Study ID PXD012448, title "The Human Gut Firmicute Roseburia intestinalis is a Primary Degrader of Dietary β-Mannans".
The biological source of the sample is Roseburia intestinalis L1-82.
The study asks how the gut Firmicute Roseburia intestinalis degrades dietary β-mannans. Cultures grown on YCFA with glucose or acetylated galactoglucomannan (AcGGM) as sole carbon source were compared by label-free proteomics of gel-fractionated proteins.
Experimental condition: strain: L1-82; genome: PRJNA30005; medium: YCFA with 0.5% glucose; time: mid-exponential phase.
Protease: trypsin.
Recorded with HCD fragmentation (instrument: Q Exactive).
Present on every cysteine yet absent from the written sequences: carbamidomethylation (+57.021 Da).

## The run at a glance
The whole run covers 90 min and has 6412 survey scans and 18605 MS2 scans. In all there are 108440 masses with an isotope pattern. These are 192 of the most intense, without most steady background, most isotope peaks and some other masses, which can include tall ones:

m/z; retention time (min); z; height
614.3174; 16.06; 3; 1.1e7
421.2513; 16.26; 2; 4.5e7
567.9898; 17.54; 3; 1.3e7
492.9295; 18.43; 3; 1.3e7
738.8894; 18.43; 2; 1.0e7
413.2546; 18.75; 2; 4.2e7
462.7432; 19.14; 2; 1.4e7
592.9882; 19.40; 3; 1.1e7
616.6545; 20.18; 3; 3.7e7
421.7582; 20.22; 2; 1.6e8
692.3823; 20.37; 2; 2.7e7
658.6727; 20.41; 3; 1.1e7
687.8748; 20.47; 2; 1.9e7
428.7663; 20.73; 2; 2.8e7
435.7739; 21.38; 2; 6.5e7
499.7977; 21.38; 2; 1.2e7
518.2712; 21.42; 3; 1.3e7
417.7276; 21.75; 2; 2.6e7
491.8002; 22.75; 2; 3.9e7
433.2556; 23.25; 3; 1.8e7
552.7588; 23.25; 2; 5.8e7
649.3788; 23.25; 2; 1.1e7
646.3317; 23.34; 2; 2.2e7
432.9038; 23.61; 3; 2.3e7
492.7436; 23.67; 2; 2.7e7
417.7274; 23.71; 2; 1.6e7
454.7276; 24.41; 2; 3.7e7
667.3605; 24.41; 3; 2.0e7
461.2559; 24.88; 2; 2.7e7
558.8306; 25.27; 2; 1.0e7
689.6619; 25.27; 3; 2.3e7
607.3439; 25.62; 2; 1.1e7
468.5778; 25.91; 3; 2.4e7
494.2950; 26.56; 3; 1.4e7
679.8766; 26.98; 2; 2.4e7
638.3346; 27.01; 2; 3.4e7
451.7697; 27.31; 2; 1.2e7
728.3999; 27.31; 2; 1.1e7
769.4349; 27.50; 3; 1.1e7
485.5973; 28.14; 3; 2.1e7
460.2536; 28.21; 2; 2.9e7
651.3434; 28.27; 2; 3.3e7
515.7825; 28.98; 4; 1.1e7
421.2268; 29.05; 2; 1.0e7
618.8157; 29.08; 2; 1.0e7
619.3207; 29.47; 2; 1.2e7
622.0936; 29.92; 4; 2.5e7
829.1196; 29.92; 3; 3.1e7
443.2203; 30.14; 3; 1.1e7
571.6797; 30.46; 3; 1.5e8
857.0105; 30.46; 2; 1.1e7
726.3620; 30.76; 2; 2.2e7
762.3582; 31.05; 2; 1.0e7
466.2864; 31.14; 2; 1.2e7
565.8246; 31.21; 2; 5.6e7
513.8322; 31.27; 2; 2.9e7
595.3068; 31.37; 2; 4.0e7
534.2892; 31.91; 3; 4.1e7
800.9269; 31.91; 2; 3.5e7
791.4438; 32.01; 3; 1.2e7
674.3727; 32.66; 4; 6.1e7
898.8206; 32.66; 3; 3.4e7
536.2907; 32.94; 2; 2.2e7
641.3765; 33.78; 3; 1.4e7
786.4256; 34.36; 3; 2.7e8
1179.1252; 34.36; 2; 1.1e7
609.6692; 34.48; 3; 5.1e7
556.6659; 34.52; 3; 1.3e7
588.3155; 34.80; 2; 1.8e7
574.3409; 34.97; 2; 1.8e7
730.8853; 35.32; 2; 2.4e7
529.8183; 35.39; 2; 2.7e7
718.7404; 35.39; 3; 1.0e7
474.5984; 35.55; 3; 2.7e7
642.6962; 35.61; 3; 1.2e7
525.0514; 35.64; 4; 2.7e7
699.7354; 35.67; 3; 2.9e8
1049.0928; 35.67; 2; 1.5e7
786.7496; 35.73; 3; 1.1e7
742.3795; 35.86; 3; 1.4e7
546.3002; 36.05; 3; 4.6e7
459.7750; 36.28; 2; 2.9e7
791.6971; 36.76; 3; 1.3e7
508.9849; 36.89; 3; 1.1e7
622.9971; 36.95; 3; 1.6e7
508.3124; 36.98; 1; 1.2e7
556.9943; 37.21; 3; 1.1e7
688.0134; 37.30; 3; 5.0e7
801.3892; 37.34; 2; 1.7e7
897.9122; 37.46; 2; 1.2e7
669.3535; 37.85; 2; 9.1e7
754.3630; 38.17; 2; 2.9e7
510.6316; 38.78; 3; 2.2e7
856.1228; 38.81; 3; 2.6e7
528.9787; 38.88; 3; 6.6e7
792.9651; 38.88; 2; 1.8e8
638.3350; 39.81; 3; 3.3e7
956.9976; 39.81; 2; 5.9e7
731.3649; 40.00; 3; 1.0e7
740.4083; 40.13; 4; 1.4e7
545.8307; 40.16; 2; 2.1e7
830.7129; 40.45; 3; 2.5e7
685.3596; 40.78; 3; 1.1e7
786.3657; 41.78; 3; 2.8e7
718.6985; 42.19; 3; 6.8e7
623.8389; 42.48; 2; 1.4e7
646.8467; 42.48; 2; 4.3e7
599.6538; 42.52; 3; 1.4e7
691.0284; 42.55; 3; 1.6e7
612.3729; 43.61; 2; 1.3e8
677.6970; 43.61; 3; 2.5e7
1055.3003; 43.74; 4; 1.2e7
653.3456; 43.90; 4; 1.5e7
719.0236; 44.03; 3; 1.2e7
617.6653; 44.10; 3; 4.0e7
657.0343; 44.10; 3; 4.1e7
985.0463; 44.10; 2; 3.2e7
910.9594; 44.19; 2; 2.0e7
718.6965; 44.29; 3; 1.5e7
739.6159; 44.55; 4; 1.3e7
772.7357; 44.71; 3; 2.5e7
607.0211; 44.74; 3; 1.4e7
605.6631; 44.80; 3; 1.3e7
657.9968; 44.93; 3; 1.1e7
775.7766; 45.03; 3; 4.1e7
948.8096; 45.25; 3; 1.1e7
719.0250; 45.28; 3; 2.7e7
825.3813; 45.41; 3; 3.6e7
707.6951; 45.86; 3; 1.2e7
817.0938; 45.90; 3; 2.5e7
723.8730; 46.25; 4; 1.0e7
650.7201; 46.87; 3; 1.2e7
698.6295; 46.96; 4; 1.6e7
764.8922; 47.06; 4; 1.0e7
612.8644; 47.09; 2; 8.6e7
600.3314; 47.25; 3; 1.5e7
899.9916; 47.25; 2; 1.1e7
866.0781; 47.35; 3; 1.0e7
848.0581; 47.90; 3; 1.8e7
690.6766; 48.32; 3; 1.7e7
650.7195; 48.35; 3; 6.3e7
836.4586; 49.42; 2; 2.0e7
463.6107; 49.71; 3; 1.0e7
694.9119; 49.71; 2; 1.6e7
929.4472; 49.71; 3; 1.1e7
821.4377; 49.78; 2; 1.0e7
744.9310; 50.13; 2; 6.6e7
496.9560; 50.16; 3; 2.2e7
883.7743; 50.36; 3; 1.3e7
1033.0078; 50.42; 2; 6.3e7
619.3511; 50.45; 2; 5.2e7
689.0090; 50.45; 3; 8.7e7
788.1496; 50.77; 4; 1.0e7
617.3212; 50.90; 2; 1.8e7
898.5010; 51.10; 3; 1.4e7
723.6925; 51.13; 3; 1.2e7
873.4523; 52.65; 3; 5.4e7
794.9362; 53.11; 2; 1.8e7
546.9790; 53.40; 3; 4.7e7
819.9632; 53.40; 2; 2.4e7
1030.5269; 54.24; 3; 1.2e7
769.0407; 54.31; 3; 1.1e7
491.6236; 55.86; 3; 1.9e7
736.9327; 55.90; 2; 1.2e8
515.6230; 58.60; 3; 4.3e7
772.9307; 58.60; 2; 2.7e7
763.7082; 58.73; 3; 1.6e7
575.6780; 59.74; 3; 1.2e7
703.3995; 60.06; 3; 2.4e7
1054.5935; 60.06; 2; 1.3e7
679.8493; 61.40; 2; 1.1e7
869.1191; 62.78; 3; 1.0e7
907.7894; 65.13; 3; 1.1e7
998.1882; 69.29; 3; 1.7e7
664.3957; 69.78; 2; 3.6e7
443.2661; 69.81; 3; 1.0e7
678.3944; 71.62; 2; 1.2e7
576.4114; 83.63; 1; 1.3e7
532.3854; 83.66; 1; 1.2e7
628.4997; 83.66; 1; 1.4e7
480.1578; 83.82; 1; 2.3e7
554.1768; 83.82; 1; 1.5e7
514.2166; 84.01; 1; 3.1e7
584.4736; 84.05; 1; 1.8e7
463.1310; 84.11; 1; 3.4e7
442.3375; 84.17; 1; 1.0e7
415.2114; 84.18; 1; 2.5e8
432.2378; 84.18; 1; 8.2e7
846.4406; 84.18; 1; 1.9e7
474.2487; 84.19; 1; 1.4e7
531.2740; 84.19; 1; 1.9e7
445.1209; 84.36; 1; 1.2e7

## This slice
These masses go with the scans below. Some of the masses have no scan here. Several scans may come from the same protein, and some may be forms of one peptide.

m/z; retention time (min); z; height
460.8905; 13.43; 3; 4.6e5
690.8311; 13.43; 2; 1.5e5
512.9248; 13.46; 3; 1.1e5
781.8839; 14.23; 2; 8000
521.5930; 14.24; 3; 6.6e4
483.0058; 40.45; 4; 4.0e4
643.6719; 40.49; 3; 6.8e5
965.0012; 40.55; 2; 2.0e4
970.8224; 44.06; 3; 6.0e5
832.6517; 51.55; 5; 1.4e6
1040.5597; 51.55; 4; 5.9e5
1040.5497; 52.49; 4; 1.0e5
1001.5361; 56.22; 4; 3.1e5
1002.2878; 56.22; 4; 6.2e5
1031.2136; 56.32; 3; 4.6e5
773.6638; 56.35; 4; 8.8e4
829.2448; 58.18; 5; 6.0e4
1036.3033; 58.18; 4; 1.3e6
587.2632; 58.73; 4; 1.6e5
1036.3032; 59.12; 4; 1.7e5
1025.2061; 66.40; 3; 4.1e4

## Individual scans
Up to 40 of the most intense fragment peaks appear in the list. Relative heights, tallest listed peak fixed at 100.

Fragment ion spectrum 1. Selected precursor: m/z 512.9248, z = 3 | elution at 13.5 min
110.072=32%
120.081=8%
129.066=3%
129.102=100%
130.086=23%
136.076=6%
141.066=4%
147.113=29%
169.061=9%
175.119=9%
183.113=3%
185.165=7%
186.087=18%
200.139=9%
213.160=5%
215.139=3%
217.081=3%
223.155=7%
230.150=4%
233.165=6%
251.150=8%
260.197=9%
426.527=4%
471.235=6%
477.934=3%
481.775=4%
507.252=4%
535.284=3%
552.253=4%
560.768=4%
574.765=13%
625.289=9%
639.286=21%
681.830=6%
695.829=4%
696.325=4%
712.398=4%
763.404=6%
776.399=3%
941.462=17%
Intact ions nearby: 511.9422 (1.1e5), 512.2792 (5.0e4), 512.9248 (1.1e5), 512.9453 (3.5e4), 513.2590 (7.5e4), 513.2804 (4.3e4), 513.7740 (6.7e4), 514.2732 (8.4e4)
Ranking: {"RQYEDRYHELK": "90%"}
Protein: Electron transfer flavoprotein small subunit (carD, C7G574)
Fragment matches: {"y1": 147.11, "y2": 260.20, "b8^2": 574.77, "b9^2": 639.29, "b10^2": 695.83, "y1-18": 129.10, "y1-17": 130.09, "y10-18^2": 681.83, "precursor-17^3": 507.25, "immonium H": 110.07, "immonium Y": 136.08, "b10^2 M+1": 696.33}

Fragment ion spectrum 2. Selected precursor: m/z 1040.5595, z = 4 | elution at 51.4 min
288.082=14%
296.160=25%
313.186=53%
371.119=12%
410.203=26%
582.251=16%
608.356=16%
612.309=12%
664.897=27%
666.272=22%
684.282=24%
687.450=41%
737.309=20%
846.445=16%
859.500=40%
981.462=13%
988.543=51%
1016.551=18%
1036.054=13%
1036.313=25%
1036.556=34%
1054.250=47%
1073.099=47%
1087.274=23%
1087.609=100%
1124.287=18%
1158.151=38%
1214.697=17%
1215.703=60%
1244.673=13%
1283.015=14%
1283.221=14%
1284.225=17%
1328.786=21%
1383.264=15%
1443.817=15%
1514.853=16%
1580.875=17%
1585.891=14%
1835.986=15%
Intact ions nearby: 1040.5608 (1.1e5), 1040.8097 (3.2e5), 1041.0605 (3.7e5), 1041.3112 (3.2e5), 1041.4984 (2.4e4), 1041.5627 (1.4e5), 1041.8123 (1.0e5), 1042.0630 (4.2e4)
Ranking: {"QAIDGDTAQVGPQIAEHLGLPVISYAADIKVEGDSVVVKR": "90%"}
Protein: Electron transfer flavoprotein small subunit (carD, C7G574)
Fragment matches: {"y6": 687.45, "y8": 859.50, "y9": 988.54, "y10": 1087.61, "y11": 1215.70, "y11^2": 608.36, "y12": 1328.79, "y12^2": 664.90, "y13": 1443.82, "y14": 1514.85, "y15": 1585.89, "y17": 1835.99, "y20^2": 1073.10, "y22^2": 1158.15, "y23^2": 1214.70, "y24^2": 1283.22, "y26^2": 1383.26, "y30^2": 1580.88, "y30^3": 1054.25, "y31^3": 1087.27, "y36^3": 1244.67, "y37^3": 1283.02, "b3": 313.19, "b3-17": 296.16, "b4-18": 410.20, "b6-18": 582.25, "b7-17": 684.28, "b10-18": 981.46, "precursor-18^4": 1036.05, "int(DGD)": 288.08, "precursor-18^4 M+1": 1036.31, "precursor-18^4 M+2": 1036.56}

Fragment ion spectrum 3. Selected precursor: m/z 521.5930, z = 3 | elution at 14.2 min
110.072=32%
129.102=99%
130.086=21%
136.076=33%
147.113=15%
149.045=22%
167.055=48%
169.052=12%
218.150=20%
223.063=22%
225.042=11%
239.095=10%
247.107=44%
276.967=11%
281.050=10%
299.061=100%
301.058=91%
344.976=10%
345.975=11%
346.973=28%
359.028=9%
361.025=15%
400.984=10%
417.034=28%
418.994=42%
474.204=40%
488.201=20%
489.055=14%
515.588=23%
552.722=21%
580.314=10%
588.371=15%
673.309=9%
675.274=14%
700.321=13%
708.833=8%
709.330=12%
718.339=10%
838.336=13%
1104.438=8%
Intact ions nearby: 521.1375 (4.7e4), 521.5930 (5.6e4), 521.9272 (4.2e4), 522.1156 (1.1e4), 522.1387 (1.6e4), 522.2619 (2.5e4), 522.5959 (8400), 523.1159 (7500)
Ranking: {"(pyro)-QYEDRYHELKAK": "99%"}
Protein: Electron transfer flavoprotein small subunit (carD, C7G574)
Fragment matches: {"y1": 147.11, "y2": 218.15, "y5": 588.37, "y9^2": 580.31, "b5": 675.27, "b6": 838.34, "b7^2": 488.20, "b8": 1104.44, "b8^2": 552.72, "b10^2": 673.31, "b11^2": 708.83, "y1-18": 129.10, "y1-17": 130.09, "b11-17^2": 700.32, "a2": 247.11, "precursor-18^3": 515.59, "immonium H": 110.07, "immonium Y": 136.08, "b11^2 M+1": 709.33}

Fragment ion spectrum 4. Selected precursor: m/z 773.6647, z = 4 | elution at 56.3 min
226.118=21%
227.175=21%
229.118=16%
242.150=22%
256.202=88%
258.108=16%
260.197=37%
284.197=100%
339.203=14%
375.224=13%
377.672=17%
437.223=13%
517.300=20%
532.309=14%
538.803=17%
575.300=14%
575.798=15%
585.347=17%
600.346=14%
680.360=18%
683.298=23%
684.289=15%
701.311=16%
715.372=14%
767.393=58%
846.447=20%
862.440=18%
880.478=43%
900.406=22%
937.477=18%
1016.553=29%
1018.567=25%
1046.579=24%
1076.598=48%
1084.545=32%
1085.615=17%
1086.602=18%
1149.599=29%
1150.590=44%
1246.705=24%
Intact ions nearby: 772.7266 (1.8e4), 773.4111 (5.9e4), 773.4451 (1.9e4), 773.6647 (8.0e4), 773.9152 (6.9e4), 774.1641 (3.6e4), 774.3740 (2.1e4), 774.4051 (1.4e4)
Ranking: {"QAIDGDTAQVGPQIAEHLGLPVISYAADIK selected as M+1": "90%"}
Protein: Electron transfer flavoprotein small subunit (carD, C7G574)
Fragment matches: {"y2": 260.20, "y3": 375.22, "y5": 517.30, "y6": 680.36, "y7": 767.39, "y8": 880.48, "y10": 1076.60, "y10^2": 538.80, "y12": 1246.71, "y20^2": 1046.58, "b7": 701.31, "b9": 900.41, "b7-18": 683.30, "b7-17": 684.29, "int(AAD)": 258.11, "int(LGL)": 284.20, "int(PQI)": 339.20}

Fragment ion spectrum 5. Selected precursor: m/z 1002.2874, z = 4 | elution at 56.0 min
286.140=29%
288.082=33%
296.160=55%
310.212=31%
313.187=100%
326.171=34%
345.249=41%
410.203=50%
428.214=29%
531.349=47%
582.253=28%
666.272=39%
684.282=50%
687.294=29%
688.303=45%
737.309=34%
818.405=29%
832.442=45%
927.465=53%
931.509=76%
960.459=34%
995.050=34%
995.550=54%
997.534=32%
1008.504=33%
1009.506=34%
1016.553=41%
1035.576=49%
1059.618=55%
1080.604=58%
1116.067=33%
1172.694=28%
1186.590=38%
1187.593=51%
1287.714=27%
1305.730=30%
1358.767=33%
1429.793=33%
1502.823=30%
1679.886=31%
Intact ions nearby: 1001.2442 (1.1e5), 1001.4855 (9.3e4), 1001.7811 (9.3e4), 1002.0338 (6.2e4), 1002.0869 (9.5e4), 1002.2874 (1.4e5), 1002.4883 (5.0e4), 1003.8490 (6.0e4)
Ranking: {"QAIDGDTAQVGPQIAEHLGLPVISYAADIKVEGDSVVVK selected as M+3": "75%", "QAIDGDTAQ(deam)VGPQIAEHLGLPVISYAADIKVEGDSVVVK selected as M+2": "10%", "something else": "15%"}
Protein: Electron transfer flavoprotein small subunit (carD, C7G574)
Fragment matches, taking the likeliest candidate: {"y3": 345.25, "y5": 531.35, "y8": 832.44, "y9": 931.51, "y11": 1172.69, "y12": 1287.71, "y13": 1358.77, "y14": 1429.79, "y16": 1679.89, "y19^2": 995.05, "y29^2": 1502.82, "b3": 313.19, "b4": 428.21, "b3-17": 296.16, "b4-18": 410.20, "b6-18": 582.25, "b7-17": 684.28, "int(IDG)": 286.14, "int(DGD)": 288.08, "int(LPV)": 310.21, "y19^2 M+1": 995.55}

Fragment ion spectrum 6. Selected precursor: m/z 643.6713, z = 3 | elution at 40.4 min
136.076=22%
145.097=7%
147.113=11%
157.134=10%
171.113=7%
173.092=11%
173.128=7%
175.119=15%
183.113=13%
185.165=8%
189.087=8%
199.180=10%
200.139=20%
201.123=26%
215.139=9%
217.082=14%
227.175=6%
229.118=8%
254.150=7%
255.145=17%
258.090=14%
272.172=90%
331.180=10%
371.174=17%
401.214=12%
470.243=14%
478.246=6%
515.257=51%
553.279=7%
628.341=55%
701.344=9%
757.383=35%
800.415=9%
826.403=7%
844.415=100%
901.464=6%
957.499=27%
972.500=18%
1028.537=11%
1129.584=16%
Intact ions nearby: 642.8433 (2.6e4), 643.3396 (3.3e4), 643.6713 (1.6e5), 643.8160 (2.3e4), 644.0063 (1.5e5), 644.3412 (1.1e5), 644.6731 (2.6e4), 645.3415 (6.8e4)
Ranking: {"AKMPCLVTALSELNEPR": "99%"}
Protein: Electron transfer flavoprotein small subunit (carD, C7G574)
Fragment matches: {"y1": 175.12, "y2": 272.17, "y3": 401.21, "y4": 515.26, "y5": 628.34, "y6": 757.38, "y7": 844.42, "y8": 957.50, "y9": 1028.54, "y10": 1129.58, "b2": 200.14, "b3": 331.18, "b6": 701.34, "b7": 800.42, "b8": 901.46, "b9": 972.50, "y2-17": 255.15, "y7-18": 826.40, "y8-18^2": 470.24, "b2-17": 183.11, "int(TA-28)": 145.10, "int(TA)": 173.09, "int(VT-28)": 173.13, "int(SE-28)": 189.09, "int(VT)": 201.12, "int(SE)": 217.08, "int(PC)": 258.09, "int(PCL)": 371.17}

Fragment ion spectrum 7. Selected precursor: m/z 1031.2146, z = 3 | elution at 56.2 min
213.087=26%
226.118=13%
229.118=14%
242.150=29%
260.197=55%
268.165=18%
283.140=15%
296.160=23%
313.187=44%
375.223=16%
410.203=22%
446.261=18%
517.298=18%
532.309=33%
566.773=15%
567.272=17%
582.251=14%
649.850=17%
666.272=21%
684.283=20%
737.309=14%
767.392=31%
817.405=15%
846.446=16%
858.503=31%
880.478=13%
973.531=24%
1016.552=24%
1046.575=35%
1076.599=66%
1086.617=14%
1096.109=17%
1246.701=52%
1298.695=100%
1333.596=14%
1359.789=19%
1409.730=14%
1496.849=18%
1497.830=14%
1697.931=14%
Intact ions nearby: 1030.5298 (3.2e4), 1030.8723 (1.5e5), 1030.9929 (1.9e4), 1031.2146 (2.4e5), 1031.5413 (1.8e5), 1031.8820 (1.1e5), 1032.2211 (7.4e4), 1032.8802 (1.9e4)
Ranking: {"QAIDGDTAQVGPQIAEHLGLPVISYAADIK selected as M+1": "90%"}
Protein: Electron transfer flavoprotein small subunit (carD, C7G574)
Fragment matches: {"y2": 260.20, "y3": 375.22, "y4": 446.26, "y5": 517.30, "y7": 767.39, "y8": 880.48, "y10": 1076.60, "y12": 1246.70, "y13": 1359.79, "y14": 1496.85, "y20^2": 1046.58, "y21^2": 1096.11, "b3": 313.19, "b3-17": 296.16, "b4-18": 410.20, "b6-18": 582.25, "b7-17": 684.28, "int(PQ)": 226.12, "int(ID)": 229.12, "int(QI)": 242.15, "int(GLP)": 268.17, "int(GPQ)": 283.14}

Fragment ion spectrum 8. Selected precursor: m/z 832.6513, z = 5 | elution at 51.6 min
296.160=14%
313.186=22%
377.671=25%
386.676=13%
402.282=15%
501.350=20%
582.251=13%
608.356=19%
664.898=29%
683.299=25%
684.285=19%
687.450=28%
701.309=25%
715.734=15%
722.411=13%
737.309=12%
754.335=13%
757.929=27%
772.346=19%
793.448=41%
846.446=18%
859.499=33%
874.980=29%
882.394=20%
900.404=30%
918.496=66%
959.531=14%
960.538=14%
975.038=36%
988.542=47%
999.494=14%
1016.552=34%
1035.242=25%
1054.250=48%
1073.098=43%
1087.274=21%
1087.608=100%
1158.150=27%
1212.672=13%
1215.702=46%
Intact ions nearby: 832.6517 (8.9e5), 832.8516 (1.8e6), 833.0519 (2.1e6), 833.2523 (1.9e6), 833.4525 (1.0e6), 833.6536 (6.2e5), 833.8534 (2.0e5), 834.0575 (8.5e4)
The same neutral mass as scan 2, at another charge and at about the same time. Recurring here: scan 2's y10, y11, y11^2, y12^2, y20^2, y22^2, y30^3 and y31^3.
Ranking: {"QAIDGDTAQVGPQIAEHLGLPVISYAADIKVEGDSVVVKR": "99%"}
Protein: Electron transfer flavoprotein small subunit (carD, C7G574)
Fragment matches: {"y3": 402.28, "y4": 501.35, "y6": 687.45, "y8": 859.50, "y9": 988.54, "y10": 1087.61, "y11": 1215.70, "y11^2": 608.36, "y12^2": 664.90, "y13^2": 722.41, "y14^2": 757.93, "y15^2": 793.45, "y16^2": 874.98, "y17^2": 918.50, "y18^2": 975.04, "y20^2": 1073.10, "y20^3": 715.73, "y22^2": 1158.15, "y29^3": 1035.24, "y30^3": 1054.25, "y31^3": 1087.27, "b3": 313.19, "b7": 701.31, "b8": 772.35, "b9": 900.40, "b3-17": 296.16, "b6-18": 582.25, "b7-18": 683.30, "b7-17": 684.29, "b8-18": 754.34, "b9-18": 882.39, "b20-17^2": 999.49}

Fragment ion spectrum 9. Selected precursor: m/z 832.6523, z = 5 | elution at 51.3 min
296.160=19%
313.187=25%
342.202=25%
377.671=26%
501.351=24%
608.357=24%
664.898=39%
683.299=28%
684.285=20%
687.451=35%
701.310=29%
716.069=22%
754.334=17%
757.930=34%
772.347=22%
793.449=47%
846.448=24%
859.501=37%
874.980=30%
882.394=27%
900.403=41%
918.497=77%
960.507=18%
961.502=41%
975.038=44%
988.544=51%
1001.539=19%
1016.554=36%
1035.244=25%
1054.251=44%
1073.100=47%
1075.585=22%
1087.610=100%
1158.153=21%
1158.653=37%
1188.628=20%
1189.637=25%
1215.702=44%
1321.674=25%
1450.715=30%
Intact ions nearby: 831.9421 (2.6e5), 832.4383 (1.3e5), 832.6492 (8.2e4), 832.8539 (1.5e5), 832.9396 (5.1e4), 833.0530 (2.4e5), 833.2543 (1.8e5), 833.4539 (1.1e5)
Same precursor as scan 8 and at about the same time. Shared peaks include that scan's y15^2, y16^2, y17^2, y18^2, y20^2, y22^2, y29^3 and y30^3.
Ranking: {"QAIDGDTAQVGPQIAEHLGLPVISYAADIKVEGDSVVVKR": "99%"}
Protein: Electron transfer flavoprotein small subunit (carD, C7G574)
Fragment matches: {"y4": 501.35, "y6": 687.45, "y8": 859.50, "y9": 988.54, "y10": 1087.61, "y11": 1215.70, "y11^2": 608.36, "y12^2": 664.90, "y14^2": 757.93, "y15^2": 793.45, "y16^2": 874.98, "y17^2": 918.50, "y18^2": 975.04, "y20^2": 1073.10, "y22^2": 1158.15, "y29^3": 1035.24, "y30^3": 1054.25, "b3": 313.19, "b7": 701.31, "b8": 772.35, "b9": 900.40, "b3-17": 296.16, "b7-18": 683.30, "b7-17": 684.29, "b8-18": 754.33, "b9-18": 882.39, "y22^2 M+1": 1158.65}

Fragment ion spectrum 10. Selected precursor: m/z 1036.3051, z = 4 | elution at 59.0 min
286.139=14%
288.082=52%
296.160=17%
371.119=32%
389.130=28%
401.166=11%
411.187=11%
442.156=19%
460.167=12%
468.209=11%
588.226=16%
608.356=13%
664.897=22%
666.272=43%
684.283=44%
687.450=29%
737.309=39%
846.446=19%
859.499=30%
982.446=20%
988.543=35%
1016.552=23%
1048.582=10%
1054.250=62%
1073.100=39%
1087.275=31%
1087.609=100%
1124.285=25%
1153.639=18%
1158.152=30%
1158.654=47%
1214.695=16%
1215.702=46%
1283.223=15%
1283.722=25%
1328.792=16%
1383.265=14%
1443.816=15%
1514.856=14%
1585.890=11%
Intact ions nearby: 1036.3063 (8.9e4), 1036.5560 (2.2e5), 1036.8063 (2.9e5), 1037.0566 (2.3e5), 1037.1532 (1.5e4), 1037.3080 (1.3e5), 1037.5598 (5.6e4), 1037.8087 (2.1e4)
Relative to scan 2, this peptide measures about 17.02 Da lighter. The peaks in common include scan 2's y15, y20^2, y22^2, y23^2, y24^2, y26^2, y30^3 and y31^3. Moved by the same mass: scan 2's b3 to 296.16.
Ranking: {"(pyro)-QAIDGDTAQVGPQIAEHLGLPVISYAADIKVEGDSVVVKR": "99%"}
Protein: Electron transfer flavoprotein small subunit (carD, C7G574)
Fragment matches: {"y6": 687.45, "y8": 859.50, "y9": 988.54, "y10": 1087.61, "y11": 1215.70, "y11^2": 608.36, "y12": 1328.79, "y12^2": 664.90, "y13": 1443.82, "y14": 1514.86, "y15": 1585.89, "y20^2": 1073.10, "y22^2": 1158.15, "y23^2": 1214.70, "y24^2": 1283.22, "y26^2": 1383.27, "y30^3": 1054.25, "y31^3": 1087.28, "y33^3": 1153.64, "b3": 296.16, "b4": 411.19, "b5": 468.21, "b7": 684.28, "b10": 982.45, "b7-18": 666.27, "b8-18": 737.31, "int(IDG)": 286.14, "int(DGD)": 288.08, "int(DGDT)": 389.13, "int(IDGD)": 401.17, "y22^2 M+1": 1158.65, "y24^2 M+1": 1283.72}

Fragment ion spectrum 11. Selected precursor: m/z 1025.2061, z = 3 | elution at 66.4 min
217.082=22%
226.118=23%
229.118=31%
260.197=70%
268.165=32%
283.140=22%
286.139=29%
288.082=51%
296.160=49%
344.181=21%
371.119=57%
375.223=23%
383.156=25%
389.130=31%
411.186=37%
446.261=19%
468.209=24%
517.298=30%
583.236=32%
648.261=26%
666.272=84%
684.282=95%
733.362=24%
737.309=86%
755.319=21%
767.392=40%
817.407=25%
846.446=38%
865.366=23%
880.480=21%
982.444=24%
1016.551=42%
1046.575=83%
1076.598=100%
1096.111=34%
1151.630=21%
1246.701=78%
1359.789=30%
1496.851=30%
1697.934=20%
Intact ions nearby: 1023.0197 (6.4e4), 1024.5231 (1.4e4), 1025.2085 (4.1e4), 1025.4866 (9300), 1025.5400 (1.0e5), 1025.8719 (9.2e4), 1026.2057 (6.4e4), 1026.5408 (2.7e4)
Compared with scan 10, this peptide measures about 1068.59 Da lighter. Shared peaks include scan 10's b3, b4, b5, b7 and b10. Shifted by that mass: scan 10's y12 to 260.20 (y2 here), y13 to 375.22 (y3 here), y14 to 446.26 (y4 here), y15 to 517.30 (y5 here).
Ranking: {"(pyro)-QAIDGDTAQVGPQIAEHLGLPVISYAADIK": "99%"}
Protein: Electron transfer flavoprotein small subunit (carD, C7G574)
Fragment matches: {"y2": 260.20, "y3": 375.22, "y4": 446.26, "y5": 517.30, "y7": 767.39, "y8": 880.48, "y10": 1076.60, "y12": 1246.70, "y13": 1359.79, "y14": 1496.85, "y20^2": 1046.58, "y21^2": 1096.11, "b3": 296.16, "b4": 411.19, "b5": 468.21, "b6": 583.24, "b7": 684.28, "b8": 755.32, "b10": 982.44, "y22-17^2": 1151.63, "b7-18": 666.27, "b8-18": 737.31, "b9-18": 865.37, "a3": 268.17, "int(DT)": 217.08, "int(PQ)": 226.12, "int(ID)": 229.12, "int(GPQ)": 283.14, "int(IDG)": 286.14, "int(DGD)": 288.08, "int(DGDT)": 389.13}

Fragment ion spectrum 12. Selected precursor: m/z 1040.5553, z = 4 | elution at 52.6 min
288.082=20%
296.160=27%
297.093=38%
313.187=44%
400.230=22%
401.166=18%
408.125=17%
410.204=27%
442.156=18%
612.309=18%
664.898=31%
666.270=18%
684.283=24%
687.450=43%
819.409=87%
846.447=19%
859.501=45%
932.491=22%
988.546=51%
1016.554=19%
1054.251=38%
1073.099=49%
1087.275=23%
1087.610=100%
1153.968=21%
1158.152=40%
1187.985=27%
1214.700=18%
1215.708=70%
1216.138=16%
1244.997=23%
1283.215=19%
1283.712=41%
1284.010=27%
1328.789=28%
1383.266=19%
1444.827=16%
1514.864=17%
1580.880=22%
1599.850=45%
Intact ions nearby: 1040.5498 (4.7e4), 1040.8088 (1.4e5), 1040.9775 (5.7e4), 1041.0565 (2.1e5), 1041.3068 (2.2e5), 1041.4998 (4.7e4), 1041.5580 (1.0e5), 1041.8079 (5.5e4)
The same precursor as scan 2. Shared peaks include that scan's y20^2, y22^2, y23^2, y24^2, y26^2, y30^2, y30^3 and y31^3.
Ranking: {"QAIDGDTAQVGPQIAEHLGLPVISYAADIKVEGDSVVVKR": "90%"}
Protein: Electron transfer flavoprotein small subunit (carD, C7G574)
Fragment matches: {"y6": 687.45, "y8": 859.50, "y9": 988.55, "y10": 1087.61, "y11": 1215.71, "y12": 1328.79, "y12^2": 664.90, "y14": 1514.86, "y20^2": 1073.10, "y22^2": 1158.15, "y23^2": 1214.70, "y24^2": 1283.22, "y26^2": 1383.27, "y30^2": 1580.88, "y30^3": 1054.25, "y31^3": 1087.28, "b3": 313.19, "b3-17": 296.16, "b4-18": 410.20, "b7-17": 684.28, "int(DGD)": 288.08, "int(IDGD)": 401.17, "y24^2 M+1": 1283.71}

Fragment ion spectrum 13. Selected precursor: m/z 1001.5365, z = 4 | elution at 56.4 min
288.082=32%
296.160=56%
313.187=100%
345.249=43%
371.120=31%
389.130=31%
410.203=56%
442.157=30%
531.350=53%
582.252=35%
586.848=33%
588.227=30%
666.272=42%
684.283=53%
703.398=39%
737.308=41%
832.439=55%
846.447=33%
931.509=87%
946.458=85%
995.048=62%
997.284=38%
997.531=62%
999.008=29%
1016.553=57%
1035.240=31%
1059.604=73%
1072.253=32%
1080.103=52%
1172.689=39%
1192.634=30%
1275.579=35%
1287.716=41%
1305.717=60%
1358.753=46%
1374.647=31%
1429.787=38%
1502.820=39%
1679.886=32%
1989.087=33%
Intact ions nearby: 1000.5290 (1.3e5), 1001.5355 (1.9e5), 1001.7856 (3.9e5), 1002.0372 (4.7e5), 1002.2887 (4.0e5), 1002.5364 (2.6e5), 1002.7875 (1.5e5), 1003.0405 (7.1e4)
Compared with scan 12, this peptide measures about 156.08 Da lighter. Shared peaks include that scan's b3. Moved by the same mass, divided by the ion's charge: that scan's y12 to 1172.69 (y11 here), y12^2 to 586.85 (y11^2 here), y20^2 to 995.05 (y19^2 here), y22^2 to 1080.10 (y21^2 here), y30^2 to 1502.82 (y29^2 here).
Ranking: {"QAIDGDTAQVGPQIAEHLGLPVISYAADIKVEGDSVVVK": "90%"}
Protein: Electron transfer flavoprotein small subunit (carD, C7G574)
Fragment matches: {"y3": 345.25, "y5": 531.35, "y7": 703.40, "y8": 832.44, "y9": 931.51, "y10": 1059.60, "y11": 1172.69, "y11^2": 586.85, "y12": 1287.72, "y13": 1358.75, "y14": 1429.79, "y16": 1679.89, "y19": 1989.09, "y19^2": 995.05, "y21^2": 1080.10, "y29^2": 1502.82, "y30^3": 1035.24, "y35^3": 1192.63, "b3": 313.19, "b3-17": 296.16, "b4-18": 410.20, "b6-18": 582.25, "b7-17": 684.28, "b20-18^2": 999.01, "precursor-17^4": 997.28, "int(DGD)": 288.08, "int(DGDT)": 389.13, "precursor-17^4 M+1": 997.53}

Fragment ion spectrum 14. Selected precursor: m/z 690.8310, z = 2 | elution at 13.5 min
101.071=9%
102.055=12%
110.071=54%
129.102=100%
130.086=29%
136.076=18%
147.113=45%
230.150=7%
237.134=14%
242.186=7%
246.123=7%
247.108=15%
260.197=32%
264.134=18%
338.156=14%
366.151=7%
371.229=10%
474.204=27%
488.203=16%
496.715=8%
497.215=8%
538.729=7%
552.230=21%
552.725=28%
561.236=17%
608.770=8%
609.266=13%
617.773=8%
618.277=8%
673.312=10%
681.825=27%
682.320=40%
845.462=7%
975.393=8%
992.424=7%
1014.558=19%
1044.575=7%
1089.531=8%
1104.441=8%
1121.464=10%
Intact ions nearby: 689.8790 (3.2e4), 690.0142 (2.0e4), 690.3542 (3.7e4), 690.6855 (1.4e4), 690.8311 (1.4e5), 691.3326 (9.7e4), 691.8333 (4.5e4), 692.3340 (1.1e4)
Compared with scan 1, this peptide measures about 156.11 Da lighter. Shared peaks include scan 1's y1 and y2. Shifted by that mass, divided by the ion's charge: that scan's b8^2 to 496.72 (b7^2 here), b9^2 to 561.24 (b8^2 here), b10^2 to 617.77 (b9^2 here).
Ranking: {"QYEDRYHELK": "99%"}
Protein: Electron transfer flavoprotein small subunit (carD, C7G574)
Fragment matches: {"y1": 147.11, "y2": 260.20, "y6": 845.46, "y8": 1089.53, "b7": 992.42, "b7^2": 496.72, "b8": 1121.46, "b8^2": 561.24, "b9^2": 617.77, "y1-18": 129.10, "y1-17": 130.09, "y2-18": 242.19, "y3-18": 371.23, "b7-17": 975.39, "b7-17^2": 488.20, "b8-17": 1104.44, "b8-18^2": 552.23, "b8-17^2": 552.73, "b9-18^2": 608.77, "b9-17^2": 609.27, "a1": 101.07, "a2": 264.13, "precursor-18^2": 681.83, "precursor-17^2": 682.32, "immonium E": 102.06, "immonium H": 110.07, "immonium Y": 136.08, "b7^2 M+1": 497.22, "b9^2 M+1": 618.28}

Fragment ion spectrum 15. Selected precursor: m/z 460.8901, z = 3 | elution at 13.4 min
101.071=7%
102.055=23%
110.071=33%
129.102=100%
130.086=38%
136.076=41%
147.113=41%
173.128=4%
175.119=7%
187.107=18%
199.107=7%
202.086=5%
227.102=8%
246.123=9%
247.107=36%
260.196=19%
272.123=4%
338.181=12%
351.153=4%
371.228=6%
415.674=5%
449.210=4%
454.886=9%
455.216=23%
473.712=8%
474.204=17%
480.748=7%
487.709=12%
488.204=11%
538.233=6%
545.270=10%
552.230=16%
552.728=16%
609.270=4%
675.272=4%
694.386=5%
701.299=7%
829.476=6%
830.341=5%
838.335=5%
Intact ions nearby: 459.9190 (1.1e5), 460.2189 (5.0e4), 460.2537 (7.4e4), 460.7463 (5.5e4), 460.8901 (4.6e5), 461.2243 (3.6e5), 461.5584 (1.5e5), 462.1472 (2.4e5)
Ranking: {"QYEDRYHELK": "90%"}
Protein: Electron transfer flavoprotein small subunit (carD, C7G574)
Fragment matches: {"y1": 147.11, "y2": 260.20, "y7^2": 480.75, "y8^2": 545.27, "y1-18": 129.10, "y1-17": 130.09, "y3-18": 371.23, "b5-17": 675.27, "b6-17": 838.34, "b7-18^2": 487.71, "b7-17^2": 488.20, "b8-18^2": 552.23, "b8-17^2": 552.73, "b9-17^2": 609.27, "a1": 101.07, "precursor-18^3": 454.89, "precursor-17^3": 455.22, "immonium E": 102.06, "immonium H": 110.07, "immonium Y": 136.08}

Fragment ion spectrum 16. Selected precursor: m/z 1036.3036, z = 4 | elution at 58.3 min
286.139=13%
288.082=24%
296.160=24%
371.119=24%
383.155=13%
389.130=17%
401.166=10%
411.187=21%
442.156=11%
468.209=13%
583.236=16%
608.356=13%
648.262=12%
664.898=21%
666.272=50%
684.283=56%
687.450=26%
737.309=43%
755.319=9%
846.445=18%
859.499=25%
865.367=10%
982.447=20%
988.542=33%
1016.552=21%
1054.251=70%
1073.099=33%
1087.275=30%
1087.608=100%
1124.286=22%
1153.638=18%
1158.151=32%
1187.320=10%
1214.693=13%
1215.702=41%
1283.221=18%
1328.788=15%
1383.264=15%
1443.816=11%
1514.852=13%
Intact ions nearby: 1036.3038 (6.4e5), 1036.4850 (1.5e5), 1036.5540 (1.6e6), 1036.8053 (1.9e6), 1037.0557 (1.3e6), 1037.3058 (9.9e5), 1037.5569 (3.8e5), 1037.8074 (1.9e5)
Same precursor as scan 10. Recurring here: scan 10's y20^2, y22^2, y23^2, y24^2, y26^2, y30^3, y31^3 and y33^3.
Ranking: {"(pyro)-QAIDGDTAQVGPQIAEHLGLPVISYAADIKVEGDSVVVKR": "99%"}
Protein: Electron transfer flavoprotein small subunit (carD, C7G574)
Fragment matches: {"y6": 687.45, "y8": 859.50, "y9": 988.54, "y10": 1087.61, "y11": 1215.70, "y11^2": 608.36, "y12": 1328.79, "y12^2": 664.90, "y13": 1443.82, "y14": 1514.85, "y20^2": 1073.10, "y22^2": 1158.15, "y23^2": 1214.69, "y24^2": 1283.22, "y26^2": 1383.26, "y30^3": 1054.25, "y31^3": 1087.28, "y33^3": 1153.64, "y34^3": 1187.32, "b3": 296.16, "b4": 411.19, "b5": 468.21, "b6": 583.24, "b7": 684.28, "b8": 755.32, "b10": 982.45, "b7-18": 666.27, "b8-18": 737.31, "b9-18": 865.37, "int(IDG)": 286.14, "int(DGD)": 288.08, "int(DGDT)": 389.13, "int(IDGD)": 401.17}

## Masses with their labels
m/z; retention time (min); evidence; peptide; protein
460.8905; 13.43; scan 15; QYEDRYHELK; carD
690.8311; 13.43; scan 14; QYEDRYHELK; carD
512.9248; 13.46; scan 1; RQYEDRYHELK; carD
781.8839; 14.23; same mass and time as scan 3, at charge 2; (pyro)-QYEDRYHELKAK; carD
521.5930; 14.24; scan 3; (pyro)-QYEDRYHELKAK; carD
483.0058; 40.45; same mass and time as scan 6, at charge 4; AKMPCLVTALSELNEPR; carD
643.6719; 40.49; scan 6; AKMPCLVTALSELNEPR; carD
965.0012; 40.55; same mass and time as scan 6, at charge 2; AKMPCLVTALSELNEPR; carD
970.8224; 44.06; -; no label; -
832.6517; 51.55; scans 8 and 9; QAIDGDTAQVGPQIAEHLGLPVISYAADIKVEGDSVVVKR; carD
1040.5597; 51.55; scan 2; QAIDGDTAQVGPQIAEHLGLPVISYAADIKVEGDSVVVKR; carD
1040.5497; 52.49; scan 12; QAIDGDTAQVGPQIAEHLGLPVISYAADIKVEGDSVVVKR; carD
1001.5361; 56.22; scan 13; QAIDGDTAQVGPQIAEHLGLPVISYAADIKVEGDSVVVK; carD
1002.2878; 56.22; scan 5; QAIDGDTAQVGPQIAEHLGLPVISYAADIKVEGDSVVVK selected as M+3 (uncertain); carD
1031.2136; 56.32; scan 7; QAIDGDTAQVGPQIAEHLGLPVISYAADIK selected as M+1; carD
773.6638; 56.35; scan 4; QAIDGDTAQVGPQIAEHLGLPVISYAADIK selected as M+1; carD
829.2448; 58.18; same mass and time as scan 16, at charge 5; (pyro)-QAIDGDTAQVGPQIAEHLGLPVISYAADIKVEGDSVVVKR; carD
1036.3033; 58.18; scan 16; (pyro)-QAIDGDTAQVGPQIAEHLGLPVISYAADIKVEGDSVVVKR; carD
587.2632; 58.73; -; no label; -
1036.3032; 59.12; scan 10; (pyro)-QAIDGDTAQVGPQIAEHLGLPVISYAADIKVEGDSVVVKR; carD
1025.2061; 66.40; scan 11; (pyro)-QAIDGDTAQVGPQIAEHLGLPVISYAADIK; carD

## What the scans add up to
- Scans 1, 2, 3, 4, 5, 6, 7, 8, 9, 10, 11, 12, 13, 14, 15 and 16: 7 peptides of Electron transfer flavoprotein small subunit (carD, C7G574). These scans cover residues 118-184 of its 260 residues.